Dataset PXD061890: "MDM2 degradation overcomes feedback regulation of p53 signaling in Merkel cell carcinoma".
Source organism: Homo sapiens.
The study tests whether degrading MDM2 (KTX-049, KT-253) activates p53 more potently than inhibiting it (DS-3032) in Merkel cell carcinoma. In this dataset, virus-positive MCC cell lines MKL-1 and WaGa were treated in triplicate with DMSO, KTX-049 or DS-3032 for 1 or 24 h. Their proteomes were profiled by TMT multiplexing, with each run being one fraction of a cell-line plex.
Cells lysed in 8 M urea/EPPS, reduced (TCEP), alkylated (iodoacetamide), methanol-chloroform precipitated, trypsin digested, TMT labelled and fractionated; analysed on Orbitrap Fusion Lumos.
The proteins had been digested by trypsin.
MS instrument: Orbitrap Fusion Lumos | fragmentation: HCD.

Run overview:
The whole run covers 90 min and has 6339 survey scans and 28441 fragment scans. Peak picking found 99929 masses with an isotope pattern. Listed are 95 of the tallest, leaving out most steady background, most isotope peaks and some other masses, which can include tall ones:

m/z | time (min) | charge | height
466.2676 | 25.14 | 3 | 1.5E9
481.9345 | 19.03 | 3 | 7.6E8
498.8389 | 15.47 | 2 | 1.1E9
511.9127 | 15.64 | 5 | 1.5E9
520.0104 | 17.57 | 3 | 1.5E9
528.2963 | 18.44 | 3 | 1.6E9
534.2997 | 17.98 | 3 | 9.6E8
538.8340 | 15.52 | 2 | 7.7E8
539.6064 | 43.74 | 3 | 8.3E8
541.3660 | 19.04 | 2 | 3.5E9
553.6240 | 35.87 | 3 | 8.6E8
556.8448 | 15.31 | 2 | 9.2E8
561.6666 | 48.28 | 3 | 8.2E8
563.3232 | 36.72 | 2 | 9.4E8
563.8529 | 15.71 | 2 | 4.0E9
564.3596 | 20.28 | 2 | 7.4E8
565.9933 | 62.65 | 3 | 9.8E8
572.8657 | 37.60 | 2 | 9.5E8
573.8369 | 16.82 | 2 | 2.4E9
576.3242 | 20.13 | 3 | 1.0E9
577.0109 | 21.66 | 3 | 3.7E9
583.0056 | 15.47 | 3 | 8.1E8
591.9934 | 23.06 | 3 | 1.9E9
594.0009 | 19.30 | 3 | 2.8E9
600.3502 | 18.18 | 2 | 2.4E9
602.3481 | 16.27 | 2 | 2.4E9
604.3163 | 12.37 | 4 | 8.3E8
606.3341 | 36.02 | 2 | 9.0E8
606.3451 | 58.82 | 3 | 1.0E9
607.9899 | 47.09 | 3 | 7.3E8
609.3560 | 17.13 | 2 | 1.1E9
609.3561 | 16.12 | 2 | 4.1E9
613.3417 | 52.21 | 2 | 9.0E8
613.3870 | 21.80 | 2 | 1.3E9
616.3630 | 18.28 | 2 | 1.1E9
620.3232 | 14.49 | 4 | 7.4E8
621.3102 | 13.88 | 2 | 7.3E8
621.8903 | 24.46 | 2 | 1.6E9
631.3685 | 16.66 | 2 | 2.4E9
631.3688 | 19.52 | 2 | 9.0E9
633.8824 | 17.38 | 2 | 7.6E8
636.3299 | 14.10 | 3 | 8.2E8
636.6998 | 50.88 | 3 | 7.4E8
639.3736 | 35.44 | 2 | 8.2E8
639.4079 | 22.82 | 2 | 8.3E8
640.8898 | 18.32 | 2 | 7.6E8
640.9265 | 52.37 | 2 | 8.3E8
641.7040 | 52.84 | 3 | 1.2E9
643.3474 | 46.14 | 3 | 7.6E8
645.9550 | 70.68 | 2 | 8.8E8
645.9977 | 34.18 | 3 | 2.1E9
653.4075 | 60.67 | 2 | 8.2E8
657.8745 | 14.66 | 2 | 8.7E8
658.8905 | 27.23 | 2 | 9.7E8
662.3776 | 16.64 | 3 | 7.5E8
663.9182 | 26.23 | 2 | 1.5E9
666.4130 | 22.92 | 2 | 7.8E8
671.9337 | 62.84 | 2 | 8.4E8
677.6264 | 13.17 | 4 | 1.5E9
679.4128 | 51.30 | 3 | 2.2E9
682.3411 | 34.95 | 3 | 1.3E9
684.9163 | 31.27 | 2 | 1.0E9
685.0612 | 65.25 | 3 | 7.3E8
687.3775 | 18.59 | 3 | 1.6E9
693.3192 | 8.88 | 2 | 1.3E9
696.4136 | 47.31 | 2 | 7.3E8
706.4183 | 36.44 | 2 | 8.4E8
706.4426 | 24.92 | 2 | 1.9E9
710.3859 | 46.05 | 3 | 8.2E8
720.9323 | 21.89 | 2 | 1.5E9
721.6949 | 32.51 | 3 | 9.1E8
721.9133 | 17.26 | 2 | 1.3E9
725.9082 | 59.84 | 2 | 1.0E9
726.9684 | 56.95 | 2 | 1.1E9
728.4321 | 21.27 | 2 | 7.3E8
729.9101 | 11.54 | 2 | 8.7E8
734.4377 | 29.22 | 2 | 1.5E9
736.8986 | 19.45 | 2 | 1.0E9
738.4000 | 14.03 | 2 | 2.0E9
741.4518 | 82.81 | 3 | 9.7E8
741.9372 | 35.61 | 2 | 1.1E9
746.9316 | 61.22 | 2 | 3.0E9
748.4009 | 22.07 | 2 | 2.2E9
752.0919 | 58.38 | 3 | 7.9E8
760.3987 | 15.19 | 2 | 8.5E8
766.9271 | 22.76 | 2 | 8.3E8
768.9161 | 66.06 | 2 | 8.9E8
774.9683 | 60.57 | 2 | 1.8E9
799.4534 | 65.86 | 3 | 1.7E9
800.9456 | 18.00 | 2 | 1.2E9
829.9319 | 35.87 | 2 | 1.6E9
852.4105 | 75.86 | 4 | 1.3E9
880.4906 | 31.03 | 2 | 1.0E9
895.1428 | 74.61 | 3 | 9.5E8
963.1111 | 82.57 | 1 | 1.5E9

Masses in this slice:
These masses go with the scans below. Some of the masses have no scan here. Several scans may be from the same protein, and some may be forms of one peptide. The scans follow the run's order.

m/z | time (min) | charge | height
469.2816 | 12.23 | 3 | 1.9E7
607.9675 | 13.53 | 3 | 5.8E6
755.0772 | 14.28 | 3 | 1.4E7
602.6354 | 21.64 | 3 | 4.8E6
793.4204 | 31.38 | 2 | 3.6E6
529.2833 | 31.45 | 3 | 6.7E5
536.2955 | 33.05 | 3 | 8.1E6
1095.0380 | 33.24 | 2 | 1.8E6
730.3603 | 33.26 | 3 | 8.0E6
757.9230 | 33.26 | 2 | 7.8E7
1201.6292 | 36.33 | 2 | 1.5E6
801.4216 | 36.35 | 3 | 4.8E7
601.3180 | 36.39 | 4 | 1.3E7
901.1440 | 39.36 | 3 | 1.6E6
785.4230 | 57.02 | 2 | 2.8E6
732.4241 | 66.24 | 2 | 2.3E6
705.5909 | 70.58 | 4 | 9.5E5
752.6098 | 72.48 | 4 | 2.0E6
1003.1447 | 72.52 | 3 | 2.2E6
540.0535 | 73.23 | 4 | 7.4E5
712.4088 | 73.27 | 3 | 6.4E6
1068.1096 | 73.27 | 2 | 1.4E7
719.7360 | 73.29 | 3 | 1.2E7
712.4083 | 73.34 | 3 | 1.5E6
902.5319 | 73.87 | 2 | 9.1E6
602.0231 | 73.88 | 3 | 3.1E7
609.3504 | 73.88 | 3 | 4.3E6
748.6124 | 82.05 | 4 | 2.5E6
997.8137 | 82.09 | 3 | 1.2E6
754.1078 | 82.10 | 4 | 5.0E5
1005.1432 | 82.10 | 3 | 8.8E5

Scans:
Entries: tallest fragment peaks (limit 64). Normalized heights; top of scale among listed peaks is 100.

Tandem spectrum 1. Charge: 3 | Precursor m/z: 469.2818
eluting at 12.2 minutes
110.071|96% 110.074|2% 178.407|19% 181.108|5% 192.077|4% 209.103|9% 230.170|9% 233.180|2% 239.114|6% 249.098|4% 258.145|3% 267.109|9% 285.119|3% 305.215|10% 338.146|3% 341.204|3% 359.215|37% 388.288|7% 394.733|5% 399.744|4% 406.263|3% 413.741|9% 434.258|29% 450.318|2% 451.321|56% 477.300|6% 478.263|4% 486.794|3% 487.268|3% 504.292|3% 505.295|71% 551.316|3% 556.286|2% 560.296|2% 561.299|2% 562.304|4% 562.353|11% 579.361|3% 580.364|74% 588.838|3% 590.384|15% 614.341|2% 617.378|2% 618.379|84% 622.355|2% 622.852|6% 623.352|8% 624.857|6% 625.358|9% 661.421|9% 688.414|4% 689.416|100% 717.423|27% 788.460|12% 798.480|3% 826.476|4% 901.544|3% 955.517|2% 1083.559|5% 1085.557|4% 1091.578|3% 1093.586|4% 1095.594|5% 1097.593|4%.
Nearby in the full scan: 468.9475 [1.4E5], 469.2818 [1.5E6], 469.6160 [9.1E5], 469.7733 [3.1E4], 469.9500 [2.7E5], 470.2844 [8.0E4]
Interpretation: (tmtpro)-EALAHEK(tmtpro) (0.99)
Protein: C-Maf-inducing protein (CMIP, Q8IY22)
Assigned peaks: {"b4": 689.416, "imm(H)": 110.071, "b3": 618.379, "y2": 580.364, "b2": 505.295, "y1": 451.321, "y3^2": 359.215, "b1": 434.258, "y3": 717.423, "a3": 590.384, "y4": 788.460, "y2-18": 562.353, "whole tag": 305.215, "int HE": 267.109, "b5^2": 413.741, "a4": 661.421, "int AH": 209.103, "a2": 477.300, "int HE-28": 239.114, "y4^2": 394.733, "int AH-28": 181.108, "b6^2": 478.263, "b5": 826.476, "int HE-18": 249.098, "y6^2": 486.794, "int AHE": 338.146, "a5": 798.480, "a1": 406.263, "y5": 901.544, "b6": 955.517}

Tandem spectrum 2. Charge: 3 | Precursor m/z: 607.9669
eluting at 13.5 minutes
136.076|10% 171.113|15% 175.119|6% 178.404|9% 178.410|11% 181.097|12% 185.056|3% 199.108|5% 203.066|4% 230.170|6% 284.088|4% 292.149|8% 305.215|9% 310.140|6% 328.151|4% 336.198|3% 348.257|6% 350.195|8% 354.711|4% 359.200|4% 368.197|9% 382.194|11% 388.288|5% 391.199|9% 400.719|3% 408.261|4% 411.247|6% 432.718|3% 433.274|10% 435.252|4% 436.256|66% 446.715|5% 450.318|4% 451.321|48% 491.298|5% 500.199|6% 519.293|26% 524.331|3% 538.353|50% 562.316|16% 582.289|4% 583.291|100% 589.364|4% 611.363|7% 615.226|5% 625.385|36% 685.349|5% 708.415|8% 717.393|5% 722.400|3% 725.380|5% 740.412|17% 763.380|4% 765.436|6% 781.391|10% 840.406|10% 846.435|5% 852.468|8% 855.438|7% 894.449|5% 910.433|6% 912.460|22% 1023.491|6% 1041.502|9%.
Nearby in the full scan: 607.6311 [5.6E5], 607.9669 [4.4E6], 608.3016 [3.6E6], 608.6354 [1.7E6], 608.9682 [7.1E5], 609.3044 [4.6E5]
Interpretation: (tmtpro)-MM(ox)PTEGDDSSK(tmtpro) (0.98)
Protein: Ubiquitin carboxyl-terminal hydrolase 7 (USP7, Q93009)
Assigned peaks: {"b2": 583.291, "b1": 436.256, "y2": 538.353, "y1": 451.321, "y3": 625.385, "b2-64": 519.293, "y6": 912.460, "y4": 740.412, "int PT-28": 171.113, "int PT-18": 181.097, "b4": 781.391, "whole tag": 305.215, "y7": 1041.502, "y5": 855.438, "b5": 910.433, "int PTE-18": 310.140, "y7-18": 1023.491, "int PTEGD": 500.199, "y6-18": 894.449, "int PT": 199.108, "int PTEGDD": 615.226, "b5-64": 846.435, "b4-64": 717.393, "b4-18": 763.380, "a1": 408.261, "int DS": 203.066, "int PTE": 328.151, "int DS-18": 185.056, "y4-18": 722.400}

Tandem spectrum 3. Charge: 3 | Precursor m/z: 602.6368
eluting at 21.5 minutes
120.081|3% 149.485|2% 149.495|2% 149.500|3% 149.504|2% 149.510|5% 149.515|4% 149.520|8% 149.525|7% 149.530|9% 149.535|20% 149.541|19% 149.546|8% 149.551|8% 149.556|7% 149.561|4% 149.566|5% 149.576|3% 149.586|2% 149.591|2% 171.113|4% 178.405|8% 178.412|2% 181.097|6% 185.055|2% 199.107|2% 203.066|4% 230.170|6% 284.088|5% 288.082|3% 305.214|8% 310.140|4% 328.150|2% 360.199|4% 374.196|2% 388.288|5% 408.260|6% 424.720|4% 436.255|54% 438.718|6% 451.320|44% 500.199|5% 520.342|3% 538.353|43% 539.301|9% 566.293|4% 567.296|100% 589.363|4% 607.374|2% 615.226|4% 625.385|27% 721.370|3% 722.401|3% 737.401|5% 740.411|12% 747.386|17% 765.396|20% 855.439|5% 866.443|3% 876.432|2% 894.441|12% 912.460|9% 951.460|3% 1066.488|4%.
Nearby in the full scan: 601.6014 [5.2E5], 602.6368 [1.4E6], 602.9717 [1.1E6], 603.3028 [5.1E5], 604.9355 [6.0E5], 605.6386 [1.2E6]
Compared with scan 2, this peptide measures about 15.99 Da lighter. Recurring here: scan 2's b1, y1, y2, y3, y4, y5 and y6. Shifted by that mass: that scan's b2 to 567.296, b4 to 765.396, b5 to 894.441.
Interpretation: (tmtpro)-MMPTEGDDSSK(tmtpro) (0.99)
Protein: Ubiquitin carboxyl-terminal hydrolase 7 (USP7, Q93009)
Assigned peaks: {"b2": 567.296, "b1": 436.255, "y1": 451.320, "y2": 538.353, "y3": 625.385, "b4": 765.396, "b4-18": 747.386, "b5": 894.441, "y4": 740.411, "a2": 539.301, "y6": 912.460, "whole tag": 305.214, "int PT-18": 181.097, "a1": 408.260, "int PTEGD": 500.199, "y5": 855.439, "a4": 737.401, "int DS": 203.066, "int PTE-18": 310.140, "b7": 1066.488, "int PT-28": 171.113, "int PTEGDD": 615.226, "a5": 866.443, "b6": 951.460, "int GDD": 288.082, "y4-18": 722.401, "y2-18": 520.342, "int PTE": 328.150, "b5-18": 876.432, "int DS-18": 185.055, "int PT": 199.107, "y3-18": 607.374}

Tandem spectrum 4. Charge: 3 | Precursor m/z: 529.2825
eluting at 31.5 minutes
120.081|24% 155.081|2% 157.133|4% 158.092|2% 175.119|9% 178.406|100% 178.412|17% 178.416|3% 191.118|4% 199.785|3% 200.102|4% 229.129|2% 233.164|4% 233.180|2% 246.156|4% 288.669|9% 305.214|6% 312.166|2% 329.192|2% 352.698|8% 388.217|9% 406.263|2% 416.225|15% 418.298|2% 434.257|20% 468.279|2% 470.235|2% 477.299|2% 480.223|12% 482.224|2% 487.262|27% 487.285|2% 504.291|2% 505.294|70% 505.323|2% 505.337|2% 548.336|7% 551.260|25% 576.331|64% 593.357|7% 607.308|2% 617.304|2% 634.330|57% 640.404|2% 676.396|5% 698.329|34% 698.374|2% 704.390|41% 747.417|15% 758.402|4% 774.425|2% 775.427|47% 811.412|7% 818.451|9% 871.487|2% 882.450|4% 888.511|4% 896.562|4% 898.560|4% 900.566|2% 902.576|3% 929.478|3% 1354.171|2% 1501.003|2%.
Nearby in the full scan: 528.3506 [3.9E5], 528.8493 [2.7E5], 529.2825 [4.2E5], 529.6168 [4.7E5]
Interpretation: (tmtpro)-EAAQAIFASM(ox)AR (0.99)
Protein: Vang-like protein 2 (VANGL2, Q9ULK5)
Assigned peaks: {"b2": 505.294, "b3": 576.331, "y6-64": 634.330, "b5": 775.427, "b4": 704.390, "y6": 698.329, "y5-64": 487.262, "y5": 551.260, "imm(F)": 120.081, "b1": 434.257, "y7-64": 747.417, "y4-64": 416.225, "y4": 480.223, "y1": 175.119, "y8-64": 818.451, "a3": 548.336, "y7": 811.412, "whole tag": 305.214, "a4": 676.396, "b6": 888.511, "y8": 882.450, "y2": 246.156, "int AQ": 200.102, "b5-17": 758.402, "y3-64": 329.192, "b2-18": 487.285, "a1": 406.263, "y1-17": 158.092, "a2": 477.299, "b6-17": 871.487, "y2-17": 229.129}

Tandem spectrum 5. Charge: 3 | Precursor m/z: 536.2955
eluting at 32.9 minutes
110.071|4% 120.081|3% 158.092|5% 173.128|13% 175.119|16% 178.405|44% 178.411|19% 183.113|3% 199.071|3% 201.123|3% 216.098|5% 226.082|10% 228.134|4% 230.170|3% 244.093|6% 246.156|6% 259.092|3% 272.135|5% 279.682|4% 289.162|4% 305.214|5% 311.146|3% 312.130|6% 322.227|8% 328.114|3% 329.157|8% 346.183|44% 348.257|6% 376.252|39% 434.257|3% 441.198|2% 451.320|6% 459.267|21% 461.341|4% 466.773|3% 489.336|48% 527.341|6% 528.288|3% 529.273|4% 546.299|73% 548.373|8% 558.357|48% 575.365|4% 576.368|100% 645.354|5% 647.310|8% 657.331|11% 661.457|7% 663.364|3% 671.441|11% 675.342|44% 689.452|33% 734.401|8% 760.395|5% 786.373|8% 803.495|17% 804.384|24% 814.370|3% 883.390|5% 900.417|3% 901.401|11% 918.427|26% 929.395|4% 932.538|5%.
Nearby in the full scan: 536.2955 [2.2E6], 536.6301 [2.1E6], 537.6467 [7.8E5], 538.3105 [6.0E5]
Interpretation: (tmtpro)-ALSLNEESLGNR (0.99)
Protein: Eukaryotic translation initiation factor 4B (EIF4B, P23588)
Assigned peaks: {"b3": 576.368, "y5": 546.299, "b3-18": 558.357, "b2": 489.336, "y3": 346.183, "y6": 675.342, "b1": 376.252, "b4": 689.452, "y8": 918.427, "y7": 804.384, "y4": 459.267, "b5": 803.495, "y1": 175.119, "int LS-28": 173.128, "y6-18": 657.331, "b4-18": 671.441, "y8-17": 901.401, "int NE-18": 226.082, "y7-18": 786.373, "y3-17": 329.157, "a3": 548.373, "a4": 661.457, "int NE": 244.093, "a1": 348.257, "whole tag": 305.214, "int NE-28": 216.098, "b6": 932.538, "y2-17": 272.135, "y1-17": 158.092, "y5-17": 529.273, "a2": 461.341, "y2": 289.162, "int LN": 228.134, "y5-18": 528.288, "y8-18": 900.417, "int EE": 259.092, "int LS-18": 183.113, "int LS": 201.123}

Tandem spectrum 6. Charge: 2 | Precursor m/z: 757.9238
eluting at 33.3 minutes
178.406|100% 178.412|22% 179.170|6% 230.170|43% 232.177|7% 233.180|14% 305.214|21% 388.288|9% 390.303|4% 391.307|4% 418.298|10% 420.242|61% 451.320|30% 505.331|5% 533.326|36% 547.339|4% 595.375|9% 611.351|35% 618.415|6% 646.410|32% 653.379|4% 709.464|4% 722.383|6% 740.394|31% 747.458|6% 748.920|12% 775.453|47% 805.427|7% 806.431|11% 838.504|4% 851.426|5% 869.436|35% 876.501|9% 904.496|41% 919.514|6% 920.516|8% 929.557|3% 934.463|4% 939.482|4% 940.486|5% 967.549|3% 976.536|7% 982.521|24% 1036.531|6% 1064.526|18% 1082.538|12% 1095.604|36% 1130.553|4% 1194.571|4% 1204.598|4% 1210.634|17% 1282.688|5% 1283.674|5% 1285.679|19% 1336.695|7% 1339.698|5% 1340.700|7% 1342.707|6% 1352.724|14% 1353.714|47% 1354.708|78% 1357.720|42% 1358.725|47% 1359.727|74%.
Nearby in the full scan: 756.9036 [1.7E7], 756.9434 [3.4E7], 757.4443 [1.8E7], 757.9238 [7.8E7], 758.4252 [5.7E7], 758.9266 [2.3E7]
Interpretation: (tmtpro)-DLLEEC(cam)K(tmtpro) (0.99)
Protein: Ubiquitin carboxyl-terminal hydrolase 7 (USP7, Q93009)
Assigned peaks: {"b1": 420.242, "b4": 775.453, "b5": 904.496, "y6": 1095.604, "b2": 533.326, "y2": 611.351, "y4": 869.436, "b3": 646.410, "y3": 740.394, "y1": 451.320, "y5": 982.521, "whole tag": 305.214, "b6": 1064.526, "parent-18^2": 748.920, "a5": 876.501, "a4": 747.458, "a3": 618.415, "y3-18": 722.383, "a6": 1036.531, "y4-18": 851.426, "a2": 505.331}

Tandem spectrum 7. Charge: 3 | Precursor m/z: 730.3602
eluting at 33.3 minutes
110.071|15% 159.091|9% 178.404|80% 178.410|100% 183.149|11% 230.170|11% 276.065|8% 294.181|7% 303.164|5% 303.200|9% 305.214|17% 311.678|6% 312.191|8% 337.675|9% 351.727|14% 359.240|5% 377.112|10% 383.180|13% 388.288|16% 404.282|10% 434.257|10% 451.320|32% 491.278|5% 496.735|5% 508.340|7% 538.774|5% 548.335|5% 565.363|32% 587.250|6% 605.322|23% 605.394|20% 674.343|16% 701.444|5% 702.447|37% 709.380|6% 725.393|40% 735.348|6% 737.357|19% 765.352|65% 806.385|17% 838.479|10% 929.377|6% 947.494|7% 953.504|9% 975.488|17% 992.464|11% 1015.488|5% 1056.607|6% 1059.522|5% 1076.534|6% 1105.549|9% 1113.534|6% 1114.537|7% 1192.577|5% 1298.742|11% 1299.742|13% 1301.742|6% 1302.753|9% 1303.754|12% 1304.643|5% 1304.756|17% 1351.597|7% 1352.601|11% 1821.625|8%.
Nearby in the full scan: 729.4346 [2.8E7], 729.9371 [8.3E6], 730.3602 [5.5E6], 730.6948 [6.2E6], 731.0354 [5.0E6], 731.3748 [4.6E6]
Interpretation: (tmtpro)-EGNC(cam)PLTC(cam)DLC(cam)NK(tmtpro) (0.99)
Protein: PR domain zinc finger protein 10 (PRDM10, Q9NQV6)
Assigned peaks: {"b4": 765.352, "y3": 725.393, "y1": 451.320, "y2": 565.363, "b3": 605.322, "a4": 737.357, "whole tag": 305.214, "b6": 975.488, "b9 M+1": 1352.601, "b1": 434.257, "y4": 838.479, "int TC(cam)D": 377.112, "y5": 953.504, "int PLT": 312.191, "y6 M+1": 1114.537, "b9": 1351.597, "int PLT-18": 294.181, "a6": 947.494, "int PLTC(cam)D": 587.250, "y6": 1113.534, "b7": 1076.534, "b2": 491.278, "y2-17": 548.335}

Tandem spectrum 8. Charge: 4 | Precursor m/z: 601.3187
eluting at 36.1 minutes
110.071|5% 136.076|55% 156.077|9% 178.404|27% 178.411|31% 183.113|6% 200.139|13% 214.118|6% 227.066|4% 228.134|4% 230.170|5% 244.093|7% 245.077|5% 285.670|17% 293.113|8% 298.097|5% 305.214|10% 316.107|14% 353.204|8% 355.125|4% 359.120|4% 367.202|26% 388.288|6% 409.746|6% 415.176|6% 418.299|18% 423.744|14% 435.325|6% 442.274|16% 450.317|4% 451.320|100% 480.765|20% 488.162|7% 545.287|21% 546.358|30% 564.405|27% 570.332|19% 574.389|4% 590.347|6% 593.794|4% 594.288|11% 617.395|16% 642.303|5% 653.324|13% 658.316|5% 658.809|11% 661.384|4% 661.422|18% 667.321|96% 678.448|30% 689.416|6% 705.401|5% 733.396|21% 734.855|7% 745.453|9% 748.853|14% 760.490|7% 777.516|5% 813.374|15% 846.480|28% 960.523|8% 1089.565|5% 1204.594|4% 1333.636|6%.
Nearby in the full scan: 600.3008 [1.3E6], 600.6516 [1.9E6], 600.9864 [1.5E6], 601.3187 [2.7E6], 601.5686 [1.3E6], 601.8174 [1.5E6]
Interpretation: (tmtpro)-HQYINEDEYEVNLK(tmtpro) (0.99)
Protein: Ubiquitin carboxyl-terminal hydrolase 7 (USP7, Q93009)
Assigned peaks: {"y1": 451.320, "b8^2": 667.321, "imm(Y)": 136.076, "y3": 678.448, "b4": 846.480, "y2": 564.405, "b3^2": 367.202, "b6^2": 545.287, "b3": 733.396, "b5^2": 480.765, "b2": 570.332, "y3-17": 661.422, "b2^2": 285.670, "b1": 442.274, "b10^2": 813.374, "b9^2": 748.853, "b4^2": 423.744, "int IN-28": 200.139, "b7-17^2": 594.288, "b8-17^2": 658.809, "whole tag": 305.214, "int EY": 293.113, "b5": 960.523, "int NE": 244.093, "y4-17": 760.490, "int NEDE": 488.162, "b8": 1333.636, "int VN": 214.118, "int ED": 245.077, "y4": 777.516, "b6": 1089.565, "b8-18^2": 658.316, "imm(H)": 110.071, "a3": 705.401, "int NED": 359.120, "int ED-18": 227.066, "int IN": 228.134, "b7-18^2": 593.794, "b7": 1204.594}

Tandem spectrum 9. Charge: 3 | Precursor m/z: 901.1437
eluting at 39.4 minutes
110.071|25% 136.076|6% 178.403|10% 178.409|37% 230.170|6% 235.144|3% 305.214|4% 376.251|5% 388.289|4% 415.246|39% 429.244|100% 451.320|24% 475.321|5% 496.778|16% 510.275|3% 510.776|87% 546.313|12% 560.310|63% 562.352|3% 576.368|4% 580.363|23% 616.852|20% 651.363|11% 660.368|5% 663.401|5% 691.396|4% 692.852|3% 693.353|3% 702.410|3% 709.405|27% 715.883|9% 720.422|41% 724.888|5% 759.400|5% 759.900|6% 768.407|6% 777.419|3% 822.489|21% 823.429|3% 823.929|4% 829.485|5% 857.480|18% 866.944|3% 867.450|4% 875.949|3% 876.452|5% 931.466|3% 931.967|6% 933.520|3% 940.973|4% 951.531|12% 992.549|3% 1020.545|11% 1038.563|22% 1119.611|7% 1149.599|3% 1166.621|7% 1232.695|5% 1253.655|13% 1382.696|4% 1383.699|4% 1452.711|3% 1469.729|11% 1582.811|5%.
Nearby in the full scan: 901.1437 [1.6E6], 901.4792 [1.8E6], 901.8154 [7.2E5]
Interpretation: (tmtpro)-AVTSGHYVLSESQSELEEK(tmtpro) (0.99)
Protein: PR domain zinc finger protein 10 (PRDM10, Q9NQV6)
Assigned peaks: {"b6^2": 429.244, "b7^2": 510.776, "b8^2": 560.310, "b5": 720.422, "y3": 709.405, "imm(H)": 110.071, "y1": 451.320, "y2": 580.363, "y6": 1038.563, "y4": 822.489, "b9^2": 616.852, "b6": 857.480, "y8": 1253.655, "y5": 951.531, "y10": 1469.729, "b10-18^2": 651.363, "b7": 1020.545, "b11-18^2": 715.883, "b8": 1119.611, "y7": 1166.621, "b15-17^2": 931.967, "b12^2": 768.407, "imm(Y)": 136.076, "b12-18^2 M+1": 759.900, "b14^2 M+1": 876.452, "y11": 1582.811, "b11^2": 724.888, "b1": 376.251, "b12-18^2": 759.400, "b9": 1232.695, "b10^2": 660.368, "a6": 829.485, "b4": 663.401, "b2": 475.321, "whole tag": 305.214, "b13-18^2 M+1": 823.929, "b3": 576.368, "y9 M+1": 1383.699, "b14-18^2 M+1": 867.450, "y9": 1382.696, "y3-18": 691.396, "b5-18": 702.410, "y7-17": 1149.599, "a7": 992.549, "b14^2": 875.949, "b13-18^2": 823.429, "b14-18^2": 866.944, "b15-18^2": 931.466, "y5-18": 933.520, "y2-18": 562.352, "y10-17": 1452.711}

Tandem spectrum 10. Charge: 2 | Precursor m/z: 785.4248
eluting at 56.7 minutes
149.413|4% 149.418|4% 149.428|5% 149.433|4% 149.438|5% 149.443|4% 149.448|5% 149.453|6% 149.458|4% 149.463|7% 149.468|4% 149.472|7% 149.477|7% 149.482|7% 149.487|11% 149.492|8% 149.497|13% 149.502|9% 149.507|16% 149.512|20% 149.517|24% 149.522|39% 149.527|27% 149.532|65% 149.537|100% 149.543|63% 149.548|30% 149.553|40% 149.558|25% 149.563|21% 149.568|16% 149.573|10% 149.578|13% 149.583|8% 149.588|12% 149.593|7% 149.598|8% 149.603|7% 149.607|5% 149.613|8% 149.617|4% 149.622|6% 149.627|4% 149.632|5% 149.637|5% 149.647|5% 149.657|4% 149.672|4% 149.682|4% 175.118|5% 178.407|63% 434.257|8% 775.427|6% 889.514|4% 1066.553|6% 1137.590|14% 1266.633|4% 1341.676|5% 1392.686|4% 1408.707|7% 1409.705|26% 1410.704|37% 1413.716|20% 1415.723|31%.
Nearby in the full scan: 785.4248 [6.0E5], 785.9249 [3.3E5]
Relative to scan 4, this peptide measures about 15.99 Da lighter. Recurring here: scan 4's b1, b5 and y1.
Interpretation: (tmtpro)-EAAQAIFASMAR (0.90)
Protein: Vang-like protein 2 (VANGL2, Q9ULK5)
Assigned peaks: {"b1": 434.257, "b5": 775.427, "y1": 175.118}

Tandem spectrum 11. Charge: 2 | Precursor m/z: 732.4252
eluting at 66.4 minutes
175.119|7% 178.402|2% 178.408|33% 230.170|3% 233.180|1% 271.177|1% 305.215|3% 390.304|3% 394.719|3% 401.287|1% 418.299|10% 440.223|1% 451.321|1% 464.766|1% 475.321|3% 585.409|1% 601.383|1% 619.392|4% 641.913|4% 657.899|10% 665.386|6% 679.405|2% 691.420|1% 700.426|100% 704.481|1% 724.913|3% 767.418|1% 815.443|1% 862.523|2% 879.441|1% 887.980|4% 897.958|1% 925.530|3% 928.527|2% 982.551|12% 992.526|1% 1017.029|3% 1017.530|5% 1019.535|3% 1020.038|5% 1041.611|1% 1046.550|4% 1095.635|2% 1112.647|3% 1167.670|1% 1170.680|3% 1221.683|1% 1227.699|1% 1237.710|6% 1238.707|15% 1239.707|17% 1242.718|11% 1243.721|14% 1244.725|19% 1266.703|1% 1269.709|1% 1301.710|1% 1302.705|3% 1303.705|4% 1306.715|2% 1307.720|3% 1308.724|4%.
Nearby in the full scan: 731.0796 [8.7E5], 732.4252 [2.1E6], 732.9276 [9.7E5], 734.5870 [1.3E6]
Interpretation: (tmtpro)-LGPC(cam)M(ox)LLALR (0.90)
Protein: C-Maf-inducing protein (CMIP, Q8IY22)
Assigned peaks: {"parent-64^2": 700.426, "y9-64": 982.551, "b1": 418.299, "y1": 175.119, "y9": 1046.550, "y8-64": 925.530, "a1": 390.304, "b8-64": 1112.647, "b2": 475.321, "whole tag": 305.215, "b6-64": 928.527, "y2-17": 271.177, "b5-64": 815.443, "b6": 992.526, "b5": 879.441, "b7-64": 1041.611, "y5": 585.409}

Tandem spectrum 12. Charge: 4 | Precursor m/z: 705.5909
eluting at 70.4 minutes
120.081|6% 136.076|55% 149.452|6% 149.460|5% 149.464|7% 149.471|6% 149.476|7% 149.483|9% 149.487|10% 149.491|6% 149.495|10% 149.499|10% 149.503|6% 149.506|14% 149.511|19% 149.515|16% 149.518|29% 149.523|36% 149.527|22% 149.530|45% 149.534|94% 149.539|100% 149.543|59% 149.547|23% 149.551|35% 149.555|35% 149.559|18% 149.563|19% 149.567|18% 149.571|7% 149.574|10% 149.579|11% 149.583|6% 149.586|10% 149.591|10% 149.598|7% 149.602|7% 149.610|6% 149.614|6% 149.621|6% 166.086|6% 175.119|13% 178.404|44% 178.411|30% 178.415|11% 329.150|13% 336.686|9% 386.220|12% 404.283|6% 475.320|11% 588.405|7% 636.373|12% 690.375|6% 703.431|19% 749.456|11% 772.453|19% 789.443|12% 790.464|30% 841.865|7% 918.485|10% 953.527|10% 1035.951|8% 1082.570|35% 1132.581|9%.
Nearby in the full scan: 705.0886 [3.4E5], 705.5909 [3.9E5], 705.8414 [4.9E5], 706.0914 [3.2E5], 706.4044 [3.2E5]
Interpretation: unknown

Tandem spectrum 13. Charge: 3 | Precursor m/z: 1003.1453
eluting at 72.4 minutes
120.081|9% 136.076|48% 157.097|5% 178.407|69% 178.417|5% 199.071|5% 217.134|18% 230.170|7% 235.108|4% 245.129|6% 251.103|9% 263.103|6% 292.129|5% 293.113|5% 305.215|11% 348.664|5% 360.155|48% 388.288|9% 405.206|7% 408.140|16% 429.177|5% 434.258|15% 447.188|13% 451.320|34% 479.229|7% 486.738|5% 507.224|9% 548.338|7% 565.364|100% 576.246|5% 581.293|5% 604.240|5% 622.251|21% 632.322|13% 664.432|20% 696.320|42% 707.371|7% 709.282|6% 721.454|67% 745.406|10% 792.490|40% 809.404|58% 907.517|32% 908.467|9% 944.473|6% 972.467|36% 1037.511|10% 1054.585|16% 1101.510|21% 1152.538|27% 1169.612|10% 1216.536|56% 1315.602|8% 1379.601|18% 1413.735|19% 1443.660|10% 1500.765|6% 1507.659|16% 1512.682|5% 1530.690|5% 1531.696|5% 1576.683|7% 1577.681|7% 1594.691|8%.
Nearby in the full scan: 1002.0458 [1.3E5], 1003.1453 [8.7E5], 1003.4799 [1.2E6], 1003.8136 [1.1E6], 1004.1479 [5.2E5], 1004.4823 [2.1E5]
Interpretation: (tmtpro)-EM(ox)DLYEDYQSPFDFDAGVNK(tmtpro) (0.99)
Protein: Tumor protein D52 (TPD52, P55327)
Assigned peaks: {"y2": 565.364, "y4": 721.454, "b4": 809.404, "b7": 1216.536, "int PFD": 360.155, "imm(Y)": 136.076, "b3": 696.320, "y5": 792.490, "b5": 972.467, "y1": 451.320, "y6": 907.517, "b7-64": 1152.538, "b6": 1101.510, "int PFDFD": 622.251, "y3": 664.432, "y10": 1413.735, "int PF-28": 217.134, "b8": 1379.601, "int YED": 408.140, "b9": 1507.659, "y7": 1054.585, "b1": 434.258, "int SPFD": 447.188, "b3-64": 632.322, "whole tag": 305.215, "b6-64": 1037.511, "b4-64": 745.406, "y8": 1169.612, "b9-64": 1443.660, "b5-64": 908.467, "imm(F)": 120.081, "int PFDF": 507.224, "b10": 1594.691, "b8-64": 1315.602, "b10-18 M+1": 1577.681, "y2-17": 548.338, "b10-18": 1576.683, "y10^2": 707.371, "a5": 944.473, "y11": 1500.765, "int PF": 245.129, "int FD": 263.103, "b2": 581.293, "int YQ": 292.129, "b10-64 M+1": 1531.696, "int GV": 157.097, "int YE": 293.113, "b10-64": 1530.690, "int FD-28": 235.108}

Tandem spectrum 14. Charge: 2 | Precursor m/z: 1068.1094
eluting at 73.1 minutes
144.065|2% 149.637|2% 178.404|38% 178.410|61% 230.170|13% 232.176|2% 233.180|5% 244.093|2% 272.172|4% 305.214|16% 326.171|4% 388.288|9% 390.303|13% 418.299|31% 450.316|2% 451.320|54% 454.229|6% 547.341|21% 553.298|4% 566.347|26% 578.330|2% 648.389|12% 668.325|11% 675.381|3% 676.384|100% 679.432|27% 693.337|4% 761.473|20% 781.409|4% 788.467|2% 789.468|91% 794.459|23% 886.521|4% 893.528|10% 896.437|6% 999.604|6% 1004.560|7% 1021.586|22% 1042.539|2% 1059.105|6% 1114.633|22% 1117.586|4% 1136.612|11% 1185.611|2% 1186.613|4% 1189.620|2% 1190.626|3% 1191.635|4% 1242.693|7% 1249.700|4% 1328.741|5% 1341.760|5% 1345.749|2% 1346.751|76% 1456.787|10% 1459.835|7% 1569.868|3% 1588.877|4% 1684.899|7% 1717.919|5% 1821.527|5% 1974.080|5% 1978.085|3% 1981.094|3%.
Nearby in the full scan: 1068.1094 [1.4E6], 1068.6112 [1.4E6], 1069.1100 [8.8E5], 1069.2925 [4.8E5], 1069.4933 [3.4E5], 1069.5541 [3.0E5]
Interpretation: (tmtpro)-IEEIPLDQVDIDK(tmtpro) (0.99)
Protein: Ubiquitin carboxyl-terminal hydrolase 7 (USP7, Q93009)
Assigned peaks: {"b3": 676.384, "b4": 789.468, "y9": 1346.751, "y1": 451.320, "b1": 418.299, "y3": 679.432, "y2": 566.347, "y4": 794.459, "b7": 1114.633, "y6": 1021.586, "b2": 547.341, "a4": 761.473, "whole tag": 305.214, "a1": 390.303, "a3": 648.389, "y7": 1136.612, "int PLDQVD": 668.325, "y5": 893.528, "b10": 1456.787, "y10": 1459.835, "y6-17": 1004.560, "b12": 1684.899, "b8": 1242.693, "b6": 999.604, "parent-18^2": 1059.105, "int PLDQ": 454.229, "y9-18": 1328.741, "b9": 1341.760, "y12": 1717.919, "int PLDQV": 553.298, "b5": 886.521, "int PLD": 326.171, "y8": 1249.700, "y11": 1588.877, "b11": 1569.868, "int DQ": 244.093}

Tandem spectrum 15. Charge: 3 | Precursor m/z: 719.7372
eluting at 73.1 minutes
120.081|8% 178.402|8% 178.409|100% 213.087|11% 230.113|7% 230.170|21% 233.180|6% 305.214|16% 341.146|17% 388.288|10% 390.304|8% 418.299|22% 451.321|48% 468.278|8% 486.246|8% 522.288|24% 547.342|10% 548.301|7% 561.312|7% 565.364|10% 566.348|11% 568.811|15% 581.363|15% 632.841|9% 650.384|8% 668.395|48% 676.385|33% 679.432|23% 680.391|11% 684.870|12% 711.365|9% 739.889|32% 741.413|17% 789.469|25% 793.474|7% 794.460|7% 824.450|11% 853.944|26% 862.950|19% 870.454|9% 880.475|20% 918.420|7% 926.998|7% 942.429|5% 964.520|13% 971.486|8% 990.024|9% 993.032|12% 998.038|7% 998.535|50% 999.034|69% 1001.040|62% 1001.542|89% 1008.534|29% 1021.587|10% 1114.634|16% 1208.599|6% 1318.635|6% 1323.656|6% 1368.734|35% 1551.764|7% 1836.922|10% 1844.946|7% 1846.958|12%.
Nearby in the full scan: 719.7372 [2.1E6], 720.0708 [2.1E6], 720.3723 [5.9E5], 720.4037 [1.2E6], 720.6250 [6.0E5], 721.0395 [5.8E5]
Compared with scan 14, this peptide measures about 21.99 Da heavier. Shared peaks include that scan's b2, b3, b4, y1, y2, y3, y4 and y6. Moved by the same mass: scan 14's y9 to 1368.734.
Interpretation: (tmtpro)-IEEIPLDQVDIDK(tmtpro) + a sodium ion in place of a proton (+21.982 Da) (site open) (0.90)
Protein: Ubiquitin carboxyl-terminal hydrolase 7 (USP7, Q93009)
Assigned peaks: {"y1": 451.321, "y9": 1368.734, "b3": 676.385, "b4": 789.469, "y3": 679.432, "b1": 418.299, "y10^2": 741.413, "whole tag": 305.214, "y9^2": 684.870, "y2": 566.348, "b2": 547.342, "y6": 1021.587, "y12^2": 870.454, "a1": 390.304, "y4": 794.460}

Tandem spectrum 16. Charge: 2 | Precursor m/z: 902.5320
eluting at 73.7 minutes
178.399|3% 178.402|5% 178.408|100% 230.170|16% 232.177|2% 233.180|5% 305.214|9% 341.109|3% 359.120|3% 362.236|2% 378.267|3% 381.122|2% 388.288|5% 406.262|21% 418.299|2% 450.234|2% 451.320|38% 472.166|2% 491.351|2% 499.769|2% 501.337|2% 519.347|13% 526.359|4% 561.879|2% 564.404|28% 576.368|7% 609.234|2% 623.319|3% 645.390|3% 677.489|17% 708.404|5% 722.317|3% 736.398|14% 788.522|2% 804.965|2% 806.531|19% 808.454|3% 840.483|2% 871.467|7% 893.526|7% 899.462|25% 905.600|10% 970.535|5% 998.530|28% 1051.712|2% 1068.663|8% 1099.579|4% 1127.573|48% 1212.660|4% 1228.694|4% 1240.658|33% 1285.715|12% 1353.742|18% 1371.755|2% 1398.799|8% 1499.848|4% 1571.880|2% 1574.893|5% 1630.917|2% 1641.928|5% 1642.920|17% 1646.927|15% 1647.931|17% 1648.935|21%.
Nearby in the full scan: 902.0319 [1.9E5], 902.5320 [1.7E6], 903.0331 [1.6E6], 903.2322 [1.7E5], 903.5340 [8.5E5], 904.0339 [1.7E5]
Interpretation: (tmtpro)-TLGC(cam)YVEILK(tmtpro) (0.99)
Protein: C-Maf-inducing protein (CMIP, Q8IY22)
Assigned peaks: {"b7": 1127.573, "y1": 451.320, "b8": 1240.658, "y2": 564.404, "b6": 998.530, "b5": 899.462, "b1": 406.262, "y4": 806.531, "b9": 1353.742, "y3": 677.489, "b4": 736.398, "b2": 519.347, "y8": 1285.715, "y5": 905.600, "whole tag": 305.214, "y6": 1068.663, "y9": 1398.799, "b3": 576.368, "parent-18^2": 893.526, "a5": 871.467, "a6": 970.535, "a4": 708.404, "a7": 1099.579, "y7": 1228.694, "a8": 1212.660, "a1": 378.267, "a2": 491.351, "y4-18": 788.522, "b2-18": 501.337, "int GC(cam)Y": 381.122}

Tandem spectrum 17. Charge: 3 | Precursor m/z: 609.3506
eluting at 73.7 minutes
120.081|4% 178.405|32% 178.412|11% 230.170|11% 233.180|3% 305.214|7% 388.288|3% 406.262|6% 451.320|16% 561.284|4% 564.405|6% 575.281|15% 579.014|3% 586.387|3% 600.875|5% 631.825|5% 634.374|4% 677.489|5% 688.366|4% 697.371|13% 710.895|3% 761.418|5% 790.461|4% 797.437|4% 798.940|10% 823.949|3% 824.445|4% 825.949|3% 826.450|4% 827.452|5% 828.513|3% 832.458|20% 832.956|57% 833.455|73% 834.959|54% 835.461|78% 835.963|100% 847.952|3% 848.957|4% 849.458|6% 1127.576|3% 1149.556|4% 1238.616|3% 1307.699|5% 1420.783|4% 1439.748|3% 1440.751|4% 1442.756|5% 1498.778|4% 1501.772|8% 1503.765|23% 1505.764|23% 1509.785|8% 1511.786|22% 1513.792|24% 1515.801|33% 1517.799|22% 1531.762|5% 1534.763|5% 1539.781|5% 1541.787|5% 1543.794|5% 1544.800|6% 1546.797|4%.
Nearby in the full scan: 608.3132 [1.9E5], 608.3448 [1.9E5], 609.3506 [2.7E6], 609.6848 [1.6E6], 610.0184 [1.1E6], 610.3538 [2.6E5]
Interpretation: (tmtpro)-TLGC(cam)YVEILK(tmtpro) + a sodium ion in place of a proton (+21.982 Da) (site open) (0.40); or other (0.60)
Protein: C-Maf-inducing protein (CMIP, Q8IY22), if the peptide is right
Assigned peaks: {"y1": 451.320, "whole tag": 305.214, "b1": 406.262, "y2": 564.405, "y3": 677.489, "y8": 1307.699, "b7": 1149.556, "y9": 1420.783, "y9^2": 710.895, "y4": 828.513}

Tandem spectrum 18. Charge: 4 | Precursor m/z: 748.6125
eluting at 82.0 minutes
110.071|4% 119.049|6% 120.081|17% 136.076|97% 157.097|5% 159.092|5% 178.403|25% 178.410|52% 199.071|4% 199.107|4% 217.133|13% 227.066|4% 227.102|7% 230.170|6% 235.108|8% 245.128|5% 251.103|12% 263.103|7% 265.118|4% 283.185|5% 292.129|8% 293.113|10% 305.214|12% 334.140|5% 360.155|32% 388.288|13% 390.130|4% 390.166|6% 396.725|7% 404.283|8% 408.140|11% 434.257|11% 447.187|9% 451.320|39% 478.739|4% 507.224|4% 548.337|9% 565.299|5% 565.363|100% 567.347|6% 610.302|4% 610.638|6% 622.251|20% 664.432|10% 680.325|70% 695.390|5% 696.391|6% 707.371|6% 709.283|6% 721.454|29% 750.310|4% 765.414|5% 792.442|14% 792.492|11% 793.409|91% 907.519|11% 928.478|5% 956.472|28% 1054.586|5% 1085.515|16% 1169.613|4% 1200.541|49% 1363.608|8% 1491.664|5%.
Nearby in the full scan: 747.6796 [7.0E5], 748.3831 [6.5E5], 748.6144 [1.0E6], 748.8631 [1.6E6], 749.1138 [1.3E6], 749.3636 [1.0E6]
Against scan 13, this peptide measures about 15.99 Da lighter. Recurring here: scan 13's y2, y3, y4, y5, y6, y7, y8 and y10^2. Shifted by that mass: that scan's b2 to 565.299, b3 to 680.325, b4 to 793.409, b5 to 956.472, b6 to 1085.515.
Interpretation: (tmtpro)-EMDLYEDYQSPFDFDAGVNK(tmtpro) (0.99)
Protein: Tumor protein D52 (TPD52, P55327)
Assigned peaks: {"y2": 565.363, "imm(Y)": 136.076, "b4": 793.409, "b3": 680.325, "b7": 1200.541, "y1": 451.320, "int PFD": 360.155, "y4": 721.454, "b5": 956.472, "int PFDFD": 622.251, "imm(F)": 120.081, "b6": 1085.515, "int PF-28": 217.133, "whole tag": 305.214, "int YED": 408.140, "y5": 792.492, "b1": 434.257, "y6": 907.519, "int YE": 293.113, "y3": 664.432, "int SPFD": 447.187, "y2-17": 548.337, "int FD-28": 235.108, "int YQ": 292.129, "b8": 1363.608, "int FD": 263.103, "y10^2": 707.371, "a5": 928.478, "b2": 565.299, "y2^2": 283.185, "y7": 1054.586, "a4": 765.414, "int PF": 245.128, "b9": 1491.664, "int GV": 157.097, "int FDA": 334.140, "int PFDF": 507.224, "int YE-28": 265.118, "int YED-18": 390.130, "y8": 1169.613}

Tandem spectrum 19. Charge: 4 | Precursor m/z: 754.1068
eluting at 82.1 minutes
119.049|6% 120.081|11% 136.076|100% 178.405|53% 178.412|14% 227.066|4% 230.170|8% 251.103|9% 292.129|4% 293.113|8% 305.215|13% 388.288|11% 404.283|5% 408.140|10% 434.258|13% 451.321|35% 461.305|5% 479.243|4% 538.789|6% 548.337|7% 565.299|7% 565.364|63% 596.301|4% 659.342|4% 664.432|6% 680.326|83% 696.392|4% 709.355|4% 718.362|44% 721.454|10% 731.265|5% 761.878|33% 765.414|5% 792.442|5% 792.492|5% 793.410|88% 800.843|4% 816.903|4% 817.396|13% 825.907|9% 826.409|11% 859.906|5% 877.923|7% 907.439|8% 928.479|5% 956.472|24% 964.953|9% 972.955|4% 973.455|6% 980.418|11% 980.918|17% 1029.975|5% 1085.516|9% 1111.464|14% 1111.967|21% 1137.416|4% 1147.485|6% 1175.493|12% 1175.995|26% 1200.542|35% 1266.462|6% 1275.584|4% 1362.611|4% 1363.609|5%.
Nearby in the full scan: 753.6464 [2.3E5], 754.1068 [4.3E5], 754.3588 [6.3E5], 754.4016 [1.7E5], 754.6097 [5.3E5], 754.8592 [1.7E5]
Against scan 18, the neutral mass is about 21.98 Da heavier. The peaks in common include scan 18's b6, b7, b8, y1, y2, y3, y4 and y5. Shifted by that mass, divided by the ion's charge: that scan's y10^2 to 718.362.
Interpretation: (tmtpro)-EMDLYEDYQSPFDFDAGVNK(tmtpro), carrying a sodium ion in place of a proton (+21.982 Da) at an undetermined site (0.90)
Protein: Tumor protein D52 (TPD52, P55327)
Assigned peaks: {"imm(Y)": 136.076, "b4": 793.410, "b3": 680.326, "y2": 565.364, "y10^2": 718.362, "y1": 451.321, "b7": 1200.542, "y11^2": 761.878, "b5": 956.472, "y12-17^2": 817.396, "whole tag": 305.215, "b1": 434.258, "imm(F)": 120.081, "y12^2 M+1": 826.409, "int YED": 408.140, "y4": 721.454, "b6": 1085.516, "y14^2": 964.953, "y12^2": 825.907, "int YE": 293.113, "y13^2": 907.439, "b2": 565.299, "y2-17": 548.337, "y7^2": 538.789, "y3": 664.432, "a4": 765.414, "b8": 1363.609, "y5": 792.492, "a5": 928.479, "int YQ": 292.129, "y8^2": 596.301, "y10-18^2": 709.355, "y12-18^2": 816.903}

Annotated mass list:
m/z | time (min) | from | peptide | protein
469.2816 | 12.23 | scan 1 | (tmtpro)-EALAHEK(tmtpro) | CMIP
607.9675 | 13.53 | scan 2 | (tmtpro)-MM(ox)PTEGDDSSK(tmtpro) | USP7
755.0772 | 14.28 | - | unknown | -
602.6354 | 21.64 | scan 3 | (tmtpro)-MMPTEGDDSSK(tmtpro) | USP7
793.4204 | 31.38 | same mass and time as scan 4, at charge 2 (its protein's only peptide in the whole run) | (tmtpro)-EAAQAIFASM(ox)AR | VANGL2 (rests on one peptide)
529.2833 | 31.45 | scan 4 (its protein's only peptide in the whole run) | (tmtpro)-EAAQAIFASM(ox)AR | VANGL2 (rests on one peptide)
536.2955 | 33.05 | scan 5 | (tmtpro)-ALSLNEESLGNR | EIF4B
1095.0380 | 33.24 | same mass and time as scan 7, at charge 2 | (tmtpro)-EGNC(cam)PLTC(cam)DLC(cam)NK(tmtpro) | PRDM10
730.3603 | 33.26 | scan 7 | (tmtpro)-EGNC(cam)PLTC(cam)DLC(cam)NK(tmtpro) | PRDM10
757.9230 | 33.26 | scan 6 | (tmtpro)-DLLEEC(cam)K(tmtpro) | USP7
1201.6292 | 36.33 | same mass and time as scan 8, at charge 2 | (tmtpro)-HQYINEDEYEVNLK(tmtpro) | USP7
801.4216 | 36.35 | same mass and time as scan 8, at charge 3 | (tmtpro)-HQYINEDEYEVNLK(tmtpro) | USP7
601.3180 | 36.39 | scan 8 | (tmtpro)-HQYINEDEYEVNLK(tmtpro) | USP7
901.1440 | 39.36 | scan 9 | (tmtpro)-AVTSGHYVLSESQSELEEK(tmtpro) | PRDM10
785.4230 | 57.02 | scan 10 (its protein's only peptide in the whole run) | (tmtpro)-EAAQAIFASMAR | VANGL2 (rests on one peptide)
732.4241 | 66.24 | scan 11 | (tmtpro)-LGPC(cam)M(ox)LLALR | CMIP
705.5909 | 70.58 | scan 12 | unknown | -
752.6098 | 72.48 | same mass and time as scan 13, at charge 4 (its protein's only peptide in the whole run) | (tmtpro)-EM(ox)DLYEDYQSPFDFDAGVNK(tmtpro) | TPD52 (rests on one peptide)
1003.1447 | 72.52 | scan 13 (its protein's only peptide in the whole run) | (tmtpro)-EM(ox)DLYEDYQSPFDFDAGVNK(tmtpro) | TPD52 (rests on one peptide)
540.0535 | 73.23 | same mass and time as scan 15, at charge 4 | (tmtpro)-IEEIPLDQVDIDK(tmtpro), carrying a sodium ion in place of a proton (+21.982 Da) at an undetermined site | USP7
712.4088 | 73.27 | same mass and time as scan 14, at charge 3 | (tmtpro)-IEEIPLDQVDIDK(tmtpro) | USP7
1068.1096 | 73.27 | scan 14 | (tmtpro)-IEEIPLDQVDIDK(tmtpro) | USP7
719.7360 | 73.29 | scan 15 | (tmtpro)-IEEIPLDQVDIDK(tmtpro) plus a sodium ion in place of a proton (+21.982 Da), site not determined | USP7
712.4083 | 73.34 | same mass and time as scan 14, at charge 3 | (tmtpro)-IEEIPLDQVDIDK(tmtpro) | USP7
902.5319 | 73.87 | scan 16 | (tmtpro)-TLGC(cam)YVEILK(tmtpro) | CMIP
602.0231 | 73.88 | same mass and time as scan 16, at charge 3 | (tmtpro)-TLGC(cam)YVEILK(tmtpro) | CMIP
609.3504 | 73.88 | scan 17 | (tmtpro)-TLGC(cam)YVEILK(tmtpro) and a sodium ion in place of a proton (+21.982 Da), position not fixed by the fragments (only a guess) | CMIP, if the peptide is right
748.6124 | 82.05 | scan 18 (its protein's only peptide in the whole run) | (tmtpro)-EMDLYEDYQSPFDFDAGVNK(tmtpro) | TPD52 (rests on one peptide)
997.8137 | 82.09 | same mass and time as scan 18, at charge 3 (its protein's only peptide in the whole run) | (tmtpro)-EMDLYEDYQSPFDFDAGVNK(tmtpro) | TPD52 (rests on one peptide)
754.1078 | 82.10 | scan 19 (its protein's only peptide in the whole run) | (tmtpro)-EMDLYEDYQSPFDFDAGVNK(tmtpro) plus a sodium ion in place of a proton (+21.982 Da), site not determined | TPD52 (rests on one peptide)
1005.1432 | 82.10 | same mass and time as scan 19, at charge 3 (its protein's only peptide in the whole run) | (tmtpro)-EMDLYEDYQSPFDFDAGVNK(tmtpro) with a sodium ion in place of a proton (+21.982 Da) (unlocalised) | TPD52 (rests on one peptide)

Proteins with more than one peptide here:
- Scans 1, 11 and 16: 3 peptides of C-Maf-inducing protein (CMIP, Q8IY22). These scans cover residues 452-461, 485-491 and 569-578 of its 773 residues. Scan 17 may belong here too.
- Scans 2, 3, 6, 8, 14 and 15: 4 peptides of Ubiquitin carboxyl-terminal hydrolase 7 (USP7, Q93009). These scans cover residues 244-254, 920-926, 972-984 and 1048-1061 of its 1102 residues.
- Scans 7 and 9: 2 peptides of PR domain zinc finger protein 10 (PRDM10, Q9NQV6). These scans cover residues 555-567 and 1077-1095 of its 1147 residues.